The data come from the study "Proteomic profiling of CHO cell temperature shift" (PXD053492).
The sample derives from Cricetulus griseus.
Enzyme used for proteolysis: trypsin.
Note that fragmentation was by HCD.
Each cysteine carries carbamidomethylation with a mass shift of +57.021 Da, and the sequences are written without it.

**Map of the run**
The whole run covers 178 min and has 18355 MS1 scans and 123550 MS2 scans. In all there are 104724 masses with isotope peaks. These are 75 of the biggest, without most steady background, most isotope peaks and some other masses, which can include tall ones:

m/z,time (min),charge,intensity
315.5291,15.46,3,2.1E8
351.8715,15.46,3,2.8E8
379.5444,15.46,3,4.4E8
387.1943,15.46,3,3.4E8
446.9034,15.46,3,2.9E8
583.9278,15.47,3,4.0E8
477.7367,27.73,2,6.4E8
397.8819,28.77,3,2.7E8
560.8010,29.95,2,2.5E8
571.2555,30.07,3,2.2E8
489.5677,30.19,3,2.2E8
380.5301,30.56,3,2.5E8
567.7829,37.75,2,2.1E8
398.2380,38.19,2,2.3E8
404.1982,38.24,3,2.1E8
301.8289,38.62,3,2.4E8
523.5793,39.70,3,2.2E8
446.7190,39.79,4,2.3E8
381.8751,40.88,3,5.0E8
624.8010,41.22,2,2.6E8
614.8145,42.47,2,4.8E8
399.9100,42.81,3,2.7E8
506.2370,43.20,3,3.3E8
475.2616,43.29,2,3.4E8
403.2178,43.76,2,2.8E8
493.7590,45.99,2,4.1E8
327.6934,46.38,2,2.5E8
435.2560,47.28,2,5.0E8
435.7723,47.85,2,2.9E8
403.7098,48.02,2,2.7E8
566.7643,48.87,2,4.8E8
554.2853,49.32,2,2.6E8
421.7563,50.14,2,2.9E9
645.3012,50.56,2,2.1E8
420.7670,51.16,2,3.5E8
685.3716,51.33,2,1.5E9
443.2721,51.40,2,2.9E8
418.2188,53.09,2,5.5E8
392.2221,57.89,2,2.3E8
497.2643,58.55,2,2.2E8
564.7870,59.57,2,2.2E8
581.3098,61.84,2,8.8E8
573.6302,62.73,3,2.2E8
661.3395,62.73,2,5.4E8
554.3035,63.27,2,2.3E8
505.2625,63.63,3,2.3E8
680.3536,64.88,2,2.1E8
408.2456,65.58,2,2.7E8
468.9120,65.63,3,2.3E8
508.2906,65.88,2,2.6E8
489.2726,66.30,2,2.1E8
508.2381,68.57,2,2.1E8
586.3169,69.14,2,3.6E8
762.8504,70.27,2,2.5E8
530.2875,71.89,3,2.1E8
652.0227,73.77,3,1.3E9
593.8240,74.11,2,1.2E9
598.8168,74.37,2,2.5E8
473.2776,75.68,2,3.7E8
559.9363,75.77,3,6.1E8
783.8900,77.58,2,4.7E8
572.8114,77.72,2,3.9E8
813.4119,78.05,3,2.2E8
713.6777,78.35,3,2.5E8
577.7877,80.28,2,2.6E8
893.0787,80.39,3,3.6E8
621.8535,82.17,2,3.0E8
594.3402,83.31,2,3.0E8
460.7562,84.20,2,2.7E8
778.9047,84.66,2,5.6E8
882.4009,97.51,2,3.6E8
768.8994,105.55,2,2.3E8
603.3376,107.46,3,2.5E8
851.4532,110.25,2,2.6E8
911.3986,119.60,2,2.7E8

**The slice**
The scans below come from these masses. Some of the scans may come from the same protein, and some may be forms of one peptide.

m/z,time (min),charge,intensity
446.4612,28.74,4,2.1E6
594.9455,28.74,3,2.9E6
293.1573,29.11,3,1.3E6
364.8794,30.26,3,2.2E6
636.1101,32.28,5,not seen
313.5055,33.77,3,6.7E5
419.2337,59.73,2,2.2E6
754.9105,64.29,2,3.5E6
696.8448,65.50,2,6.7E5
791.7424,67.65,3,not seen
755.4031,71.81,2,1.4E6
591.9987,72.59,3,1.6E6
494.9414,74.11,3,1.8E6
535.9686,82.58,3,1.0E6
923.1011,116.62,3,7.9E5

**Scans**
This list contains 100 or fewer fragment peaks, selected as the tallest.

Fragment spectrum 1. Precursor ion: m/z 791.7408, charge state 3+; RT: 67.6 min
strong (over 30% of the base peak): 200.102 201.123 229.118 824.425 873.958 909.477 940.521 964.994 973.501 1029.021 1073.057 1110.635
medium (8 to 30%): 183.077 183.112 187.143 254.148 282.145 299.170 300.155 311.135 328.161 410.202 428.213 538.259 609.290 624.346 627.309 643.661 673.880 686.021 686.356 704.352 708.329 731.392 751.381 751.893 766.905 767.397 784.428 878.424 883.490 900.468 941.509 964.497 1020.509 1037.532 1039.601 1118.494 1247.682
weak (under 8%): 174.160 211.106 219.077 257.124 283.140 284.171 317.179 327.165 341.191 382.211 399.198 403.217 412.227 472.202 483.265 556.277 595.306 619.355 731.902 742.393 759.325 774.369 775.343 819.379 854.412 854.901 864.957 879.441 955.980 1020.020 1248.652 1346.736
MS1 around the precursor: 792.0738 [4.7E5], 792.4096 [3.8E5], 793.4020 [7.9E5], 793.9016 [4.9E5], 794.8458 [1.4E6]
Putative peptide: EVAQQAVDADVHAVGVSTLAAGHK (confident)
Protein: Methylmalonyl-CoA mutase, mitochondrial (Mmut, A0A061ILK7)
Assigned peaks: int(AQ) 200.102, a2 201.123, b2-H2O 211.106, b2 229.118, int(QQ) 257.124, b3-H2O 282.145, y2 284.171, int(VAQ) 299.170, b3 300.155, int(AQQ) 328.161, y3 341.191, int(AQQA) 399.198, b4-H2O 410.202, y4 412.227, b4 428.213, y5 483.265, b5-H2O 538.259, b5 556.277, b6-H2O 609.290, y13 2+ 624.346, b6 627.309, y14 2+ 673.880, y15 2+ 731.392, y16 2+ 766.905, y8-NH3 767.397, y8 784.428, y17 2+ 824.425, y18-H2O 2+ 864.957, y18 2+ 873.958, y9 883.490, y19-H2O 2+ 900.468, y19 2+ 909.477, y10 940.521, y20-H2O 2+ 964.497, y20-NH3 2+ 964.994, y20 2+ 973.501, y21-NH3 2+ 1029.021, y21 2+ 1037.532, y22 2+ 1073.057, y12 1110.635, y13 1247.682, y14 1346.736

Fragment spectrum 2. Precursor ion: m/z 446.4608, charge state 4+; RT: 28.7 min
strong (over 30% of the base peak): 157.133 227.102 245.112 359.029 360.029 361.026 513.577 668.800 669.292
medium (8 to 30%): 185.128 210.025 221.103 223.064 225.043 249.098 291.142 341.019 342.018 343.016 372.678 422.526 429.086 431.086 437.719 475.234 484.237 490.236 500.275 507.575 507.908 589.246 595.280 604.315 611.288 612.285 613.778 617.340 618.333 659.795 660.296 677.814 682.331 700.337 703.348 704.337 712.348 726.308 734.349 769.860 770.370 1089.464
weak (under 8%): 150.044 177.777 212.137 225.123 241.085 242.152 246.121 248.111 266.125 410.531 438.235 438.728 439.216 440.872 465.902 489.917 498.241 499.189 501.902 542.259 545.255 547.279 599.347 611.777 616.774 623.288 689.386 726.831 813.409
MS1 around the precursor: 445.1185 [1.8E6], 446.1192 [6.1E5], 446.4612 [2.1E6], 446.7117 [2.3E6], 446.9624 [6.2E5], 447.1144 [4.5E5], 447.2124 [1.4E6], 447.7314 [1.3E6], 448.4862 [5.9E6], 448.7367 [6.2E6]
Putative peptide: ALQHSYLHKEESDPE (probable)
Protein: Cyclin-dependent kinase 4 (Cdk4, A0A8C2M165)
Assigned peaks: a2 157.133, b2 185.128, y2-H2O 227.102, y2 245.112, b12 3+ 475.234, b13 3+ 513.577, b10 2+ 604.315, b6-H2O 682.331, b6 700.337, b12-H2O 2+ 703.348, b12 2+ 712.348, b13 2+ 769.860

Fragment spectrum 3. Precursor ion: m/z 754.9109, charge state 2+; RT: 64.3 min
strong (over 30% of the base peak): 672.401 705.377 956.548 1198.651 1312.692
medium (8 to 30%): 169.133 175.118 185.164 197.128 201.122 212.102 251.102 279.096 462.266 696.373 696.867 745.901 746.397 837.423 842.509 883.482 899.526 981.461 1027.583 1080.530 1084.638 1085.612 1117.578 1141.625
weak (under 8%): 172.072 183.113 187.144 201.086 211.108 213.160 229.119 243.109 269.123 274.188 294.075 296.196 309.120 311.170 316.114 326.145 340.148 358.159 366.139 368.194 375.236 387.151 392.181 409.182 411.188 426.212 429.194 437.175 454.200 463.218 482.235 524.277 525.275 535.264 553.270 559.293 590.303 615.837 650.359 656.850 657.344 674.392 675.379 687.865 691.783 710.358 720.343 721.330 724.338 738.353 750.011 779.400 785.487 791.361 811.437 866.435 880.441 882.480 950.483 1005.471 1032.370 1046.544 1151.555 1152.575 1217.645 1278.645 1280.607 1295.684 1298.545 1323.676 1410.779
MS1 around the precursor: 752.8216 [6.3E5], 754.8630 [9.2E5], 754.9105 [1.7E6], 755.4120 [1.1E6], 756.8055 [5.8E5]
Putative peptide: VPNGGGAGGGLPISTVR (confident)
Protein: Cyclin-dependent kinase 4 (Cdk4, A0A8C2M165)
Assigned peaks: a2 169.133, int(NG) 172.072, y1 175.118, int(IS-H2O) 183.113, b2 197.128, int(IS) 201.122, int(PN) 212.102, int(GGGA) 243.109, int(PNG) 269.123, y2 274.188, b3 311.170, int(PNGG) 326.145, b4 368.194, y3 375.236, int(PNGGGA) 454.200, y4 462.266, b6 482.235, a7 525.275, b7-H2O 535.264, b7 553.270, y15 2+ 656.850, y6 672.401, y16-H2O 2+ 696.373, y16-NH3 2+ 696.867, y16 2+ 705.377, b10 724.338, parent-H2O 2+ 745.901, parent-NH3 2+ 746.397, y7 785.487, b11 837.423, y8 842.509, y9 899.526, y10 956.548, y11 1027.583, y13 1141.625, y14 1198.651, y15-NH3 1295.684, y15 1312.692

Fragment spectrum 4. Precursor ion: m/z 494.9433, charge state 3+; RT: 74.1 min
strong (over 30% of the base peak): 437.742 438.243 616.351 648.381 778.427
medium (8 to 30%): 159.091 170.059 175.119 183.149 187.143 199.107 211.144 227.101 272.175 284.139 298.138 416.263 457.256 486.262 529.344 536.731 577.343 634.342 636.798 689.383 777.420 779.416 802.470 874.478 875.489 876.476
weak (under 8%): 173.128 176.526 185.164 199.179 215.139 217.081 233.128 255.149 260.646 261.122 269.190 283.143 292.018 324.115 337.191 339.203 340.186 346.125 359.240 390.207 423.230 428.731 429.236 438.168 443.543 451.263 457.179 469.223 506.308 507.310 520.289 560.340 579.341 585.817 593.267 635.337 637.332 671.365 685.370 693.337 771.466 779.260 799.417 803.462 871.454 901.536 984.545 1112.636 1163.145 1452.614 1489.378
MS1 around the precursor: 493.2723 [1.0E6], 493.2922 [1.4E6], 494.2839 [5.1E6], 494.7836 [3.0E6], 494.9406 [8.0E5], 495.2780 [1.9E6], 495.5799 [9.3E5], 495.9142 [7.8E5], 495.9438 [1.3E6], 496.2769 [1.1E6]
Putative peptide: LPEELPGVKPFTR (probable)
Protein: Methylmalonyl-CoA mutase, mitochondrial (Mmut, A0A061ILK7)
Assigned peaks: y1 175.119, a2 183.149, b2 211.144, y4 2+ 260.646, b3 340.186, y3 423.230, y8 2+ 451.263, y12 3+ 457.256, b4 469.223, y4 520.289, y5 648.381, y12 2+ 685.370, y8 901.536

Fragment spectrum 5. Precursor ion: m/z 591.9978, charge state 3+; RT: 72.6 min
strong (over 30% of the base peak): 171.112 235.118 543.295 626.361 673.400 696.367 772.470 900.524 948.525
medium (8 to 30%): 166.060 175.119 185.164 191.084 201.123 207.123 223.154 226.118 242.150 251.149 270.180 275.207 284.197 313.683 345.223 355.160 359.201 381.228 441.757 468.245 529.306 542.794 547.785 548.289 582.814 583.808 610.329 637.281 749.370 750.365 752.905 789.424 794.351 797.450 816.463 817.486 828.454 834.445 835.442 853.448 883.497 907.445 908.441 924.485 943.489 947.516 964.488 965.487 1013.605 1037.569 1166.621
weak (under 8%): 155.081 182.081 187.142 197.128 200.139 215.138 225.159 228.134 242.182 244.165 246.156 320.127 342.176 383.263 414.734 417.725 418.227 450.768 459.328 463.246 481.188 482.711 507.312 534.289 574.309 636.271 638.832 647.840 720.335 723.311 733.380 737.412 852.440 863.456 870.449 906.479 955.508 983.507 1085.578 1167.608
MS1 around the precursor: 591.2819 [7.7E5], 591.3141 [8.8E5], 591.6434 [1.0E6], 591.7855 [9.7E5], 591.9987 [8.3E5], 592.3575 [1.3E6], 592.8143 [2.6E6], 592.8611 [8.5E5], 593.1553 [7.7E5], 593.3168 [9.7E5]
Putative peptide: VAVLPQEISQVTQPHK (confident)
Protein: 5'-3' exoribonuclease 1 (Xrn1, G3GSY8)
Assigned peaks: b2 171.112, a3 242.182, b3 270.180, y3 381.228, b4 383.263, y10 2+ 583.808, y5 610.329, y11-H2O 2+ 638.832, y11 2+ 647.840, y12 2+ 696.367, b7 737.412, y13 2+ 752.905, y8-H2O 906.479, y8 924.485, y9 1037.569, y10 1166.621
Further peaks fit a co-eluting peptide: HIVLSGGSTMYPGLPSR/3 at m/z 591.31, with y1 175.119, b2 251.149, y3 359.201, y5 529.306, y6 626.361, y7 789.424

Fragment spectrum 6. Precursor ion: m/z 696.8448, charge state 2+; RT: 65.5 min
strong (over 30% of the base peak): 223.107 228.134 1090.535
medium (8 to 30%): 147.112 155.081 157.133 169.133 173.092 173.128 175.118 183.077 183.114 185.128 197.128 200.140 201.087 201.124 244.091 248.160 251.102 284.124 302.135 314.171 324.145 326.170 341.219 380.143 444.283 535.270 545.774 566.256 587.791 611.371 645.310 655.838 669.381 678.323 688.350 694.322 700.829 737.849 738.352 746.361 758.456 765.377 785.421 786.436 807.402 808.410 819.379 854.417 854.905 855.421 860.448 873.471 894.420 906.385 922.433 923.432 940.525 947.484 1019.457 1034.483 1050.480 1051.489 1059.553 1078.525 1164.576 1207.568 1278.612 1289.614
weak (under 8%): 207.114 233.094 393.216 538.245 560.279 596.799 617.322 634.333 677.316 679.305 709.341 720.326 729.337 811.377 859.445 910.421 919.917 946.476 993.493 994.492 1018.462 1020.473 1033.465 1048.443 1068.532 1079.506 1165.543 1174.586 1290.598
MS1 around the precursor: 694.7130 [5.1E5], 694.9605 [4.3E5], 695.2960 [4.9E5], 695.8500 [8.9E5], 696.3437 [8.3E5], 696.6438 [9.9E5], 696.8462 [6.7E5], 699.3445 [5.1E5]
Putative peptide: EATPVEMVSAETK as its M+1 isotope (probable)
Protein: Zinc finger, C2H2-like containing protein (H671_5g14817, A0A061I3H5)
Assigned peaks: y1 147.112, a2 173.092, b2-H2O 183.077, b2 201.087, y2 248.160, b3-H2O 284.124, b3 302.135, y5 535.270, y10 2+ 545.774, y11-NH3 2+ 587.791, y6 634.333, y7 765.377, y8 894.420, y9 993.493, y9 M+1 994.492, y10 1090.535

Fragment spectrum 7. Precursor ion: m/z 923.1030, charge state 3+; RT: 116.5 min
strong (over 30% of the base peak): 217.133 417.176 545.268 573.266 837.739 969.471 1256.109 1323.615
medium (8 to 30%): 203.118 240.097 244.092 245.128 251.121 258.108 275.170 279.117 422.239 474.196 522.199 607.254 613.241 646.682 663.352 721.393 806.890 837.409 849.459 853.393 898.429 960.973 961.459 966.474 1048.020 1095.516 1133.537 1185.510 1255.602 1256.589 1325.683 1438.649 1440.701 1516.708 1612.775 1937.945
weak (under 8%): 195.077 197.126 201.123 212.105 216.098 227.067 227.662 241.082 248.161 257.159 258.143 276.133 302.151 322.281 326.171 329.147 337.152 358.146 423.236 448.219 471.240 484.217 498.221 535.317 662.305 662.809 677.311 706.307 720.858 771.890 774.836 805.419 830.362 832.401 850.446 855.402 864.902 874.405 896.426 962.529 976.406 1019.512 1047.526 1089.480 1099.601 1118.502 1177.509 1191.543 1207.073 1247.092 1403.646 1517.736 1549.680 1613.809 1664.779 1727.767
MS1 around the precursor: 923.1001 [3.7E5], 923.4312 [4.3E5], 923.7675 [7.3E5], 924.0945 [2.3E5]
Putative peptide: EQPFGDGVPLDGDDPEHIQWIFQK (confident)
Protein: NEDD8-activating enzyme E1 catalytic subunit (Uba3, A0A8C2MVW7)
Assigned peaks: b2-H2O 240.097, b2-NH3 241.082, y2-H2O 257.159, b2 258.108, y2-NH3 258.143, y2 275.170, int(PFG) 302.151, int(PLD) 326.171, int(GDGV) 329.147, b3-H2O 337.152, int(PFGD) 417.176, y3 422.239, int(PFGDG) 474.196, b4-H2O 484.217, int(PLDGD) 498.221, y4 535.317, int(PFGDGV) 573.266, int(PLDGDD) 613.241, y10 2+ 663.352, y11 2+ 720.858, y5 721.393, y13 2+ 806.890, b8 830.362, y6 849.459, y14-H2O 2+ 855.402, y16-NH3 2+ 960.973, y7 962.529, y16 2+ 969.471, y18 2+ 1047.526, y18 2+ M+1 1048.020, y8 1099.601, y20 2+ 1133.537, y21 2+ 1207.073, y22 2+ 1255.602, y22 2+ M+1 1256.109, y10 1325.683, y11 1440.701, y13 1612.775, y16 1937.945
Further peaks fit a co-eluting peptide: FMQDPMEIFVDDETK/2 at m/z 922.90, with y2 248.161, b2 279.117, b4 522.199, y5 607.254, y7 853.393, y8 966.474, y9 1095.516, y11 1323.615

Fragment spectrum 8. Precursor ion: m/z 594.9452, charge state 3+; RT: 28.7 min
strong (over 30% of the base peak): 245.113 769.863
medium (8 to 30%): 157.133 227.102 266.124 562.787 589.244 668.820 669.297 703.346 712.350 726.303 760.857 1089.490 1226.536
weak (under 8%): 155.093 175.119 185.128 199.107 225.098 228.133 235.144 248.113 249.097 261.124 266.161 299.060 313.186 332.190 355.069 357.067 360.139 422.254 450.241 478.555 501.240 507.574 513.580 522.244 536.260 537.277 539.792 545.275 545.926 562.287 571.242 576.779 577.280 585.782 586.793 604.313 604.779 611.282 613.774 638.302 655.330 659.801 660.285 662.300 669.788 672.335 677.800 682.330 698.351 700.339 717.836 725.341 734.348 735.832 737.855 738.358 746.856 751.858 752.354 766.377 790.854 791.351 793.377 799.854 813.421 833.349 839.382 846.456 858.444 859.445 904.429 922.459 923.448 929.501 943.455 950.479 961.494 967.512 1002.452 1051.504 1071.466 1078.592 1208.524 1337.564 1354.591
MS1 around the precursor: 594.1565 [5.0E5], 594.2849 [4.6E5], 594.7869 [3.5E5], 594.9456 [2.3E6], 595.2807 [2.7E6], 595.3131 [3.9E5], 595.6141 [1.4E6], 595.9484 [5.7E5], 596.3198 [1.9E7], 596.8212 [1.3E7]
The same neutral mass as scan 2, at another charge and at about the same time. The peaks in common include that scan's b2, b6, b10 2+, b12 2+, b13 2+ and y2.
Putative peptide: ALQHSYLHKEESDPE (confident)
Protein: Cyclin-dependent kinase 4 (Cdk4, A0A8C2M165)
Assigned peaks: a2 157.133, b2 185.128, int(HS) 225.098, y2-H2O 227.102, y2 245.113, int(QH) 266.124, int(HK) 266.161, b3 313.186, y3 360.139, b4 450.241, b5 537.277, b9 2+ 539.792, b10 2+ 604.313, b6-H2O 682.330, b6 700.339, b12-H2O 2+ 703.346, b12 2+ 712.350, y12 2+ 735.832, b13-H2O 2+ 760.857, b13 2+ 769.863, y13-H2O 2+ 790.854, y13-H2O 2+ M+1 791.351, y13 2+ 799.854, b7 813.421, y7 833.349, b8 950.479

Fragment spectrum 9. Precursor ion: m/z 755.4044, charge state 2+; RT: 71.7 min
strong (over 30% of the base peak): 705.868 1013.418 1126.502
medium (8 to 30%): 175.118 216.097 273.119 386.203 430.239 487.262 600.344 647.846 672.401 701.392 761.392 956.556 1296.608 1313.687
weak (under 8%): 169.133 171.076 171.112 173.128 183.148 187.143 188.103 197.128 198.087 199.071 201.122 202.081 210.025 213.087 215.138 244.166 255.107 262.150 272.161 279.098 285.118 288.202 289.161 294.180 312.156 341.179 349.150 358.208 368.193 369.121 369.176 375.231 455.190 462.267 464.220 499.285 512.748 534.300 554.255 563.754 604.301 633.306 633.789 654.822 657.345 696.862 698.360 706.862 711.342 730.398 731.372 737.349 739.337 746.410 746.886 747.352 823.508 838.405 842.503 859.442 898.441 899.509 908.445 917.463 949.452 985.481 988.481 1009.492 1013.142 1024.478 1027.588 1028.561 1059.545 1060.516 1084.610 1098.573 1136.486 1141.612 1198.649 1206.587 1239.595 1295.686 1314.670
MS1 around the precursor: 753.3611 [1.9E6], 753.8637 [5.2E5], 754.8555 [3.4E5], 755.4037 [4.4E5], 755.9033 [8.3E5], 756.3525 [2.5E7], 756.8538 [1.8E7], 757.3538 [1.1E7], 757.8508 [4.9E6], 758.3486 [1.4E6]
Compared with scan 3, this peptide measures about 0.99 Da heavier. Shared peaks include that scan's y1, y3, y4, y6, y8, y10, y11 and y14. Moved by the same mass: that scan's b3 to 312.156, b4 to 369.176, b7 to 554.255, b11 to 838.405, y15 to 1313.687.
Putative peptide: VPN(deam)GGGAGGGLPISTVR (confident)
Protein: Cyclin-dependent kinase 4 (Cdk4, A0A8C2M165)
Assigned peaks: a2 169.133, y1 175.118, b2 197.128, b3 312.156, a4 341.179, y3-NH3 358.208, b4 369.176, y3 375.231, int(PN(deam)GGGA) 455.190, y4 462.267, y12-NH3 2+ 534.300, b7 554.255, y15 2+ 657.345, y6 672.401, y16-H2O 2+ 696.862, y16 2+ 705.868, parent-NH3 2+ 746.886, b11 838.405, y8 842.503, y10 956.556, y11 1027.588, y12 1084.610, y14 1198.649, y15 1313.687

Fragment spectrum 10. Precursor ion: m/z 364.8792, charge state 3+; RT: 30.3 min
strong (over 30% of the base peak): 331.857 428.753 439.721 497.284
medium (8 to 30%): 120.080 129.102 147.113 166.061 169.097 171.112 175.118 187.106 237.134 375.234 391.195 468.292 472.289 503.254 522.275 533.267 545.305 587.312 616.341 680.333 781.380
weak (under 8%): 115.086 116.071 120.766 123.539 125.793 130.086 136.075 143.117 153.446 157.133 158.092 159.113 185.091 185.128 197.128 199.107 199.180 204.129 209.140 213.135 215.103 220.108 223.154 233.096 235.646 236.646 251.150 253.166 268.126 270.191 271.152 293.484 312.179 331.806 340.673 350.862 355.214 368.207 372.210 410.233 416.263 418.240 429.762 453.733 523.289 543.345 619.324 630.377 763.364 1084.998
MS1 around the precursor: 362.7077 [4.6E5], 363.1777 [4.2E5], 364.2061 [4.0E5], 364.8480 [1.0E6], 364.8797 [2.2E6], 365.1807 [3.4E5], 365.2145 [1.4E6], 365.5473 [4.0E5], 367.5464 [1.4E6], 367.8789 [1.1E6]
Putative peptide: VHLRPDSLR (probable)
Protein: Ribonuclease H2 subunit C isoform X1 (Rnaseh2c, A0A9J7JDW6)
Assigned peaks: y1-NH3 158.092, y1 175.118, a2 209.140, b2 237.134, y2-H2O 270.191, y8 3+ 331.857, y6 2+ 372.210, y3 375.234, y7 2+ 428.753, y8 2+ 497.284, y5 587.312
Further peaks fit a co-eluting peptide: VDPTFDKDR/3 at m/z 364.85, with b2 215.103, y3 418.240, y4 533.267, y5 680.333, y6 781.380

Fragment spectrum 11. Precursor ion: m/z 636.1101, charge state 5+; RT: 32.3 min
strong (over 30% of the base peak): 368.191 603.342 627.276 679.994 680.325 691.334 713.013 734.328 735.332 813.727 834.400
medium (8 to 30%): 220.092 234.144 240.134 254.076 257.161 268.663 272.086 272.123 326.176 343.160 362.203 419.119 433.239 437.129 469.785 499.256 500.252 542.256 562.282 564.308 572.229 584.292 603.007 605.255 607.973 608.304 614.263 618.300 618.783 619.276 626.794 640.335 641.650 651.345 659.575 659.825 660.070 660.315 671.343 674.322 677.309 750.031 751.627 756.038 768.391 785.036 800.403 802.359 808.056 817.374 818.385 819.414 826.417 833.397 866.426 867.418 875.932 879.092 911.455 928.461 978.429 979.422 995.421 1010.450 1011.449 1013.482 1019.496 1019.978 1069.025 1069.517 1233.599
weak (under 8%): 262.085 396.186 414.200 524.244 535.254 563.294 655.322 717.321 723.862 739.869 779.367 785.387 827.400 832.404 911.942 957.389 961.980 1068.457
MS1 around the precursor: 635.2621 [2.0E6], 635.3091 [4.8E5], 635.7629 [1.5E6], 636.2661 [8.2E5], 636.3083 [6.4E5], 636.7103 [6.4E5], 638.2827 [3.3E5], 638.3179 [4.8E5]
Putative peptide: SSPAAQPVSSQVDTASQGHGVTHQKPASSSSR (probable)
Protein: 5'-3' exoribonuclease 1 (Xrn1, G3GSY8)
Assigned peaks: int(PAA) 240.134, b3 272.123, b4 343.160, int(PAAQ) 368.191, b5-H2O 396.186, b5 414.200, b6-H2O 524.244, b6 542.256, y17 3+ 584.292, y18 3+ 607.973, y18 3+ M+1 608.304, y19 3+ 641.650, y13 2+ 671.343, y7-NH3 674.322, y20 3+ 679.994, y20 3+ M+1 680.325, y7 691.334, y21 3+ 713.013, y14 2+ 739.869, y15 2+ 768.391, y24 3+ 813.727, y16 2+ 832.404, y17-NH3 2+ 867.418, y17 2+ 875.932, y26 3+ 879.092, y18 2+ 911.455, y19 2+ 961.980, y20 2+ 1019.496, y21 2+ 1069.025

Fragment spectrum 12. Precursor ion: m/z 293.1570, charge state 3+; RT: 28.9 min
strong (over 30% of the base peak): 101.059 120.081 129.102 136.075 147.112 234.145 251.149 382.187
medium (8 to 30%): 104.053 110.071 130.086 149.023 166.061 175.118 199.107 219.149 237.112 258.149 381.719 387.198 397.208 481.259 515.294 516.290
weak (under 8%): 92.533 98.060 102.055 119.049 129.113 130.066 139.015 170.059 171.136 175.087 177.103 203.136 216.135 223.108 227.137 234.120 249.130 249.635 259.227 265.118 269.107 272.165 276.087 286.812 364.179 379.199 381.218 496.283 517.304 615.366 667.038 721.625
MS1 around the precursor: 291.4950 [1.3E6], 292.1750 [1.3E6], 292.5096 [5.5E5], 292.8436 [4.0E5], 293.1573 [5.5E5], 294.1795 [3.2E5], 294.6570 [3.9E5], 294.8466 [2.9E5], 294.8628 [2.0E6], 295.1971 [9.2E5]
Putative peptide: IHMVYSK (confident)
Protein: U1 small nuclear ribonucleoprotein 70 kDa (Snrnp70, G3HZY5)
Assigned peaks: imm(M) 104.053, imm(H) 110.071, y1-H2O 129.102, y1-NH3 130.086, imm(Y) 136.075, y1 147.112, y3 2+ 199.107, y2-H2O 216.135, y2 234.145, b2 251.149, int(HM) 269.107, b3-H2O 364.179, y3-H2O 379.199, b3 382.187, y3 397.208, b4 481.259

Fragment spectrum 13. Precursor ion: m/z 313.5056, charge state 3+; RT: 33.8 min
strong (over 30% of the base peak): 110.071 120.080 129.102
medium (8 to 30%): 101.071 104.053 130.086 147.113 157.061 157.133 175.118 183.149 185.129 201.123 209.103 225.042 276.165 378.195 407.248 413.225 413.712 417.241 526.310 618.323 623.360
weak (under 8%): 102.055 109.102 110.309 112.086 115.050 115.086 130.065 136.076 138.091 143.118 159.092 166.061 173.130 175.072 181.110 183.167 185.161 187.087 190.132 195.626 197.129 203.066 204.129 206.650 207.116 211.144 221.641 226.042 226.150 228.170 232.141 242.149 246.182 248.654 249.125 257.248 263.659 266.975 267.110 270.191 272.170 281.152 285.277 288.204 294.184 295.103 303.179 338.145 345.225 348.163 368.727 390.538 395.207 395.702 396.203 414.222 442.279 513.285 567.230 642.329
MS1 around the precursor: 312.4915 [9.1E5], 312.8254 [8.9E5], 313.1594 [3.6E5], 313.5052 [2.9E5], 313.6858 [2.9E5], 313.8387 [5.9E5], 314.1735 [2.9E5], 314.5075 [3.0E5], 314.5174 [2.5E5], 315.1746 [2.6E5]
Putative peptide: SDLPIHTR (confident)
Protein: Zinc finger, C2H2-like containing protein (H671_5g14817, A0A061I3H5)
Assigned peaks: imm(H) 110.071, imm(R-NH3) 112.086, a2 175.072, y1 175.118, b2 203.066, y3 2+ 207.116, y4 2+ 263.659, y2 276.165, y5-H2O 2+ 303.179, y6 2+ 368.727, y3-NH3 396.203, y3 413.225, y4 526.310, y5 623.360

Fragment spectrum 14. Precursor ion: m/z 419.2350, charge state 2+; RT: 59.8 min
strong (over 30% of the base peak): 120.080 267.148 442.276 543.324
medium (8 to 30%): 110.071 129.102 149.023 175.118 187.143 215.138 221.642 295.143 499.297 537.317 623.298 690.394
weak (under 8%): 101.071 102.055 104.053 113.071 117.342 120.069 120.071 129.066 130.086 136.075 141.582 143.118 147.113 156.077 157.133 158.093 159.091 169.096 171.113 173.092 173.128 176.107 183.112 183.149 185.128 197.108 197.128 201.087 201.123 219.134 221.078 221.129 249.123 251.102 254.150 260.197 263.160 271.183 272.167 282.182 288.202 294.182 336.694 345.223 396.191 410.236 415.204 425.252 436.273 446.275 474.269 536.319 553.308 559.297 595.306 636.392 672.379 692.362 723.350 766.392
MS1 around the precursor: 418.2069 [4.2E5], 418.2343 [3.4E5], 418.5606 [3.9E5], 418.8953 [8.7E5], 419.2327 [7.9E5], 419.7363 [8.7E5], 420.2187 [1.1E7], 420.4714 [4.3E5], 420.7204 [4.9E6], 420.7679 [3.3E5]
Putative peptide: FFTPAVR (confident)
Protein: Ribonuclease H2 subunit C isoform X1 (Rnaseh2c, A0A9J7JDW6)
Assigned peaks: imm(F) 120.080, int(AV-CO) 143.118, y1-NH3 158.093, int(PA) 169.096, int(AV) 171.113, y1 175.118, int(FT-CO) 221.129, y4 2+ 221.642, int(FT) 249.123, y5-H2O 2+ 263.160, a2 267.148, y5 2+ 272.167, b2 295.143, y6-H2O 2+ 336.694, y3 345.223, b3 396.191, y4-NH3 425.252, y4 442.276, y5 543.324, y6-H2O 672.379, y6 690.394

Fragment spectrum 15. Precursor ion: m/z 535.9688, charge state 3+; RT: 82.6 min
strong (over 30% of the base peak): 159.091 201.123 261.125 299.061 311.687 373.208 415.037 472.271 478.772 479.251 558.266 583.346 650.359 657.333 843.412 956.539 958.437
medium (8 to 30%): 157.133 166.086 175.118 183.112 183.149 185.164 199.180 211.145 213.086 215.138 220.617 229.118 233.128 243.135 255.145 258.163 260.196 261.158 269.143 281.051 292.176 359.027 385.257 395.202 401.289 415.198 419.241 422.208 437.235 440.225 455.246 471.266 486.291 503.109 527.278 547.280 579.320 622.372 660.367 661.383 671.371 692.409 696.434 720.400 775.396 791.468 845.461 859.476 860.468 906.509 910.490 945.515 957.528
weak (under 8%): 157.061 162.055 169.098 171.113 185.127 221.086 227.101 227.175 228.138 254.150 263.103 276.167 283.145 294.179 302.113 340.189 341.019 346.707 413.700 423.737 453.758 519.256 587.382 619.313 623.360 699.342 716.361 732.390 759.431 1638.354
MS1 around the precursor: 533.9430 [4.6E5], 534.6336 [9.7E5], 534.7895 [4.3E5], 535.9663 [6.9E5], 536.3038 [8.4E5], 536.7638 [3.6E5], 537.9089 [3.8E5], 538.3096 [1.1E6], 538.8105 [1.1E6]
Putative peptide: APRDPIPYLPPLEK (confident)
Protein: U1 small nuclear ribonucleoprotein 70 kDa (Snrnp70, G3HZY5)
Assigned peaks: b2 169.098, b4 2+ 220.617, b5 2+ 269.143, y5 2+ 292.176, int(PLE) 340.189, b4-H2O 422.208, b4 440.225, y8 2+ 478.772, y4 486.291, y5 583.346, b6 650.359, y6 696.434, y13-NH3 2+ 759.431, b8 910.490, y8 956.539

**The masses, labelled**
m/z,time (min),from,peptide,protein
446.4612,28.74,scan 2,ALQHSYLHKEESDPE,Cdk4
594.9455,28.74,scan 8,ALQHSYLHKEESDPE,Cdk4
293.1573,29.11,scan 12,IHMVYSK,Snrnp70
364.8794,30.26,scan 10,VHLRPDSLR,Rnaseh2c
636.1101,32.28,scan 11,SSPAAQPVSSQVDTASQGHGVTHQKPASSSSR,Xrn1
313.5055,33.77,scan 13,SDLPIHTR,"Zinc finger, C2H2-like containing protein (A0A061I3H5)"
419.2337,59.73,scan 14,FFTPAVR,Rnaseh2c
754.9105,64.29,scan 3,VPNGGGAGGGLPISTVR,Cdk4
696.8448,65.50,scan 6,EATPVEMVSAETK as its M+1 isotope,"Zinc finger, C2H2-like containing protein (A0A061I3H5)"
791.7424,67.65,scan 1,EVAQQAVDADVHAVGVSTLAAGHK,Mmut
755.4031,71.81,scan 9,VPN(deam)GGGAGGGLPISTVR,Cdk4
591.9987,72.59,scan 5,VAVLPQEISQVTQPHK,Xrn1
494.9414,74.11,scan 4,LPEELPGVKPFTR,Mmut
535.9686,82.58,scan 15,APRDPIPYLPPLEK,Snrnp70
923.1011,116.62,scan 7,EQPFGDGVPLDGDDPEHIQWIFQK,Uba3

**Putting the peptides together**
- Scans 1 and 4: 2 peptides of Methylmalonyl-CoA mutase, mitochondrial (Mmut, A0A061ILK7). These scans cover residues 79-91 and 654-677 of its 748 residues.
- Scans 2, 3, 8 and 9: 2 peptides of Cyclin-dependent kinase 4 (Cdk4, A0A8C2M165). These scans cover residues 39-55 and 289-303 of its 303 residues.
- Scans 5 and 11: 2 peptides of 5'-3' exoribonuclease 1 (Xrn1, G3GSY8). These scans cover residues 1257-1272 and 1678-1709 of its 1726 residues.
- Scans 6 and 13: 2 peptides of Zinc finger, C2H2-like containing protein (H671_5g14817, A0A061I3H5). These scans cover residues 641-653 and 680-687 of its 2298 residues.
- Scans 10 and 14: 2 peptides of Ribonuclease H2 subunit C isoform X1 (Rnaseh2c, A0A9J7JDW6). These scans cover residues 14-22 and 47-53 of its 171 residues.
- Scans 12 and 15: 2 peptides of U1 small nuclear ribonucleoprotein 70 kDa (Snrnp70, G3HZY5). These scans cover residues 14-27 and 132-138 of its 445 residues.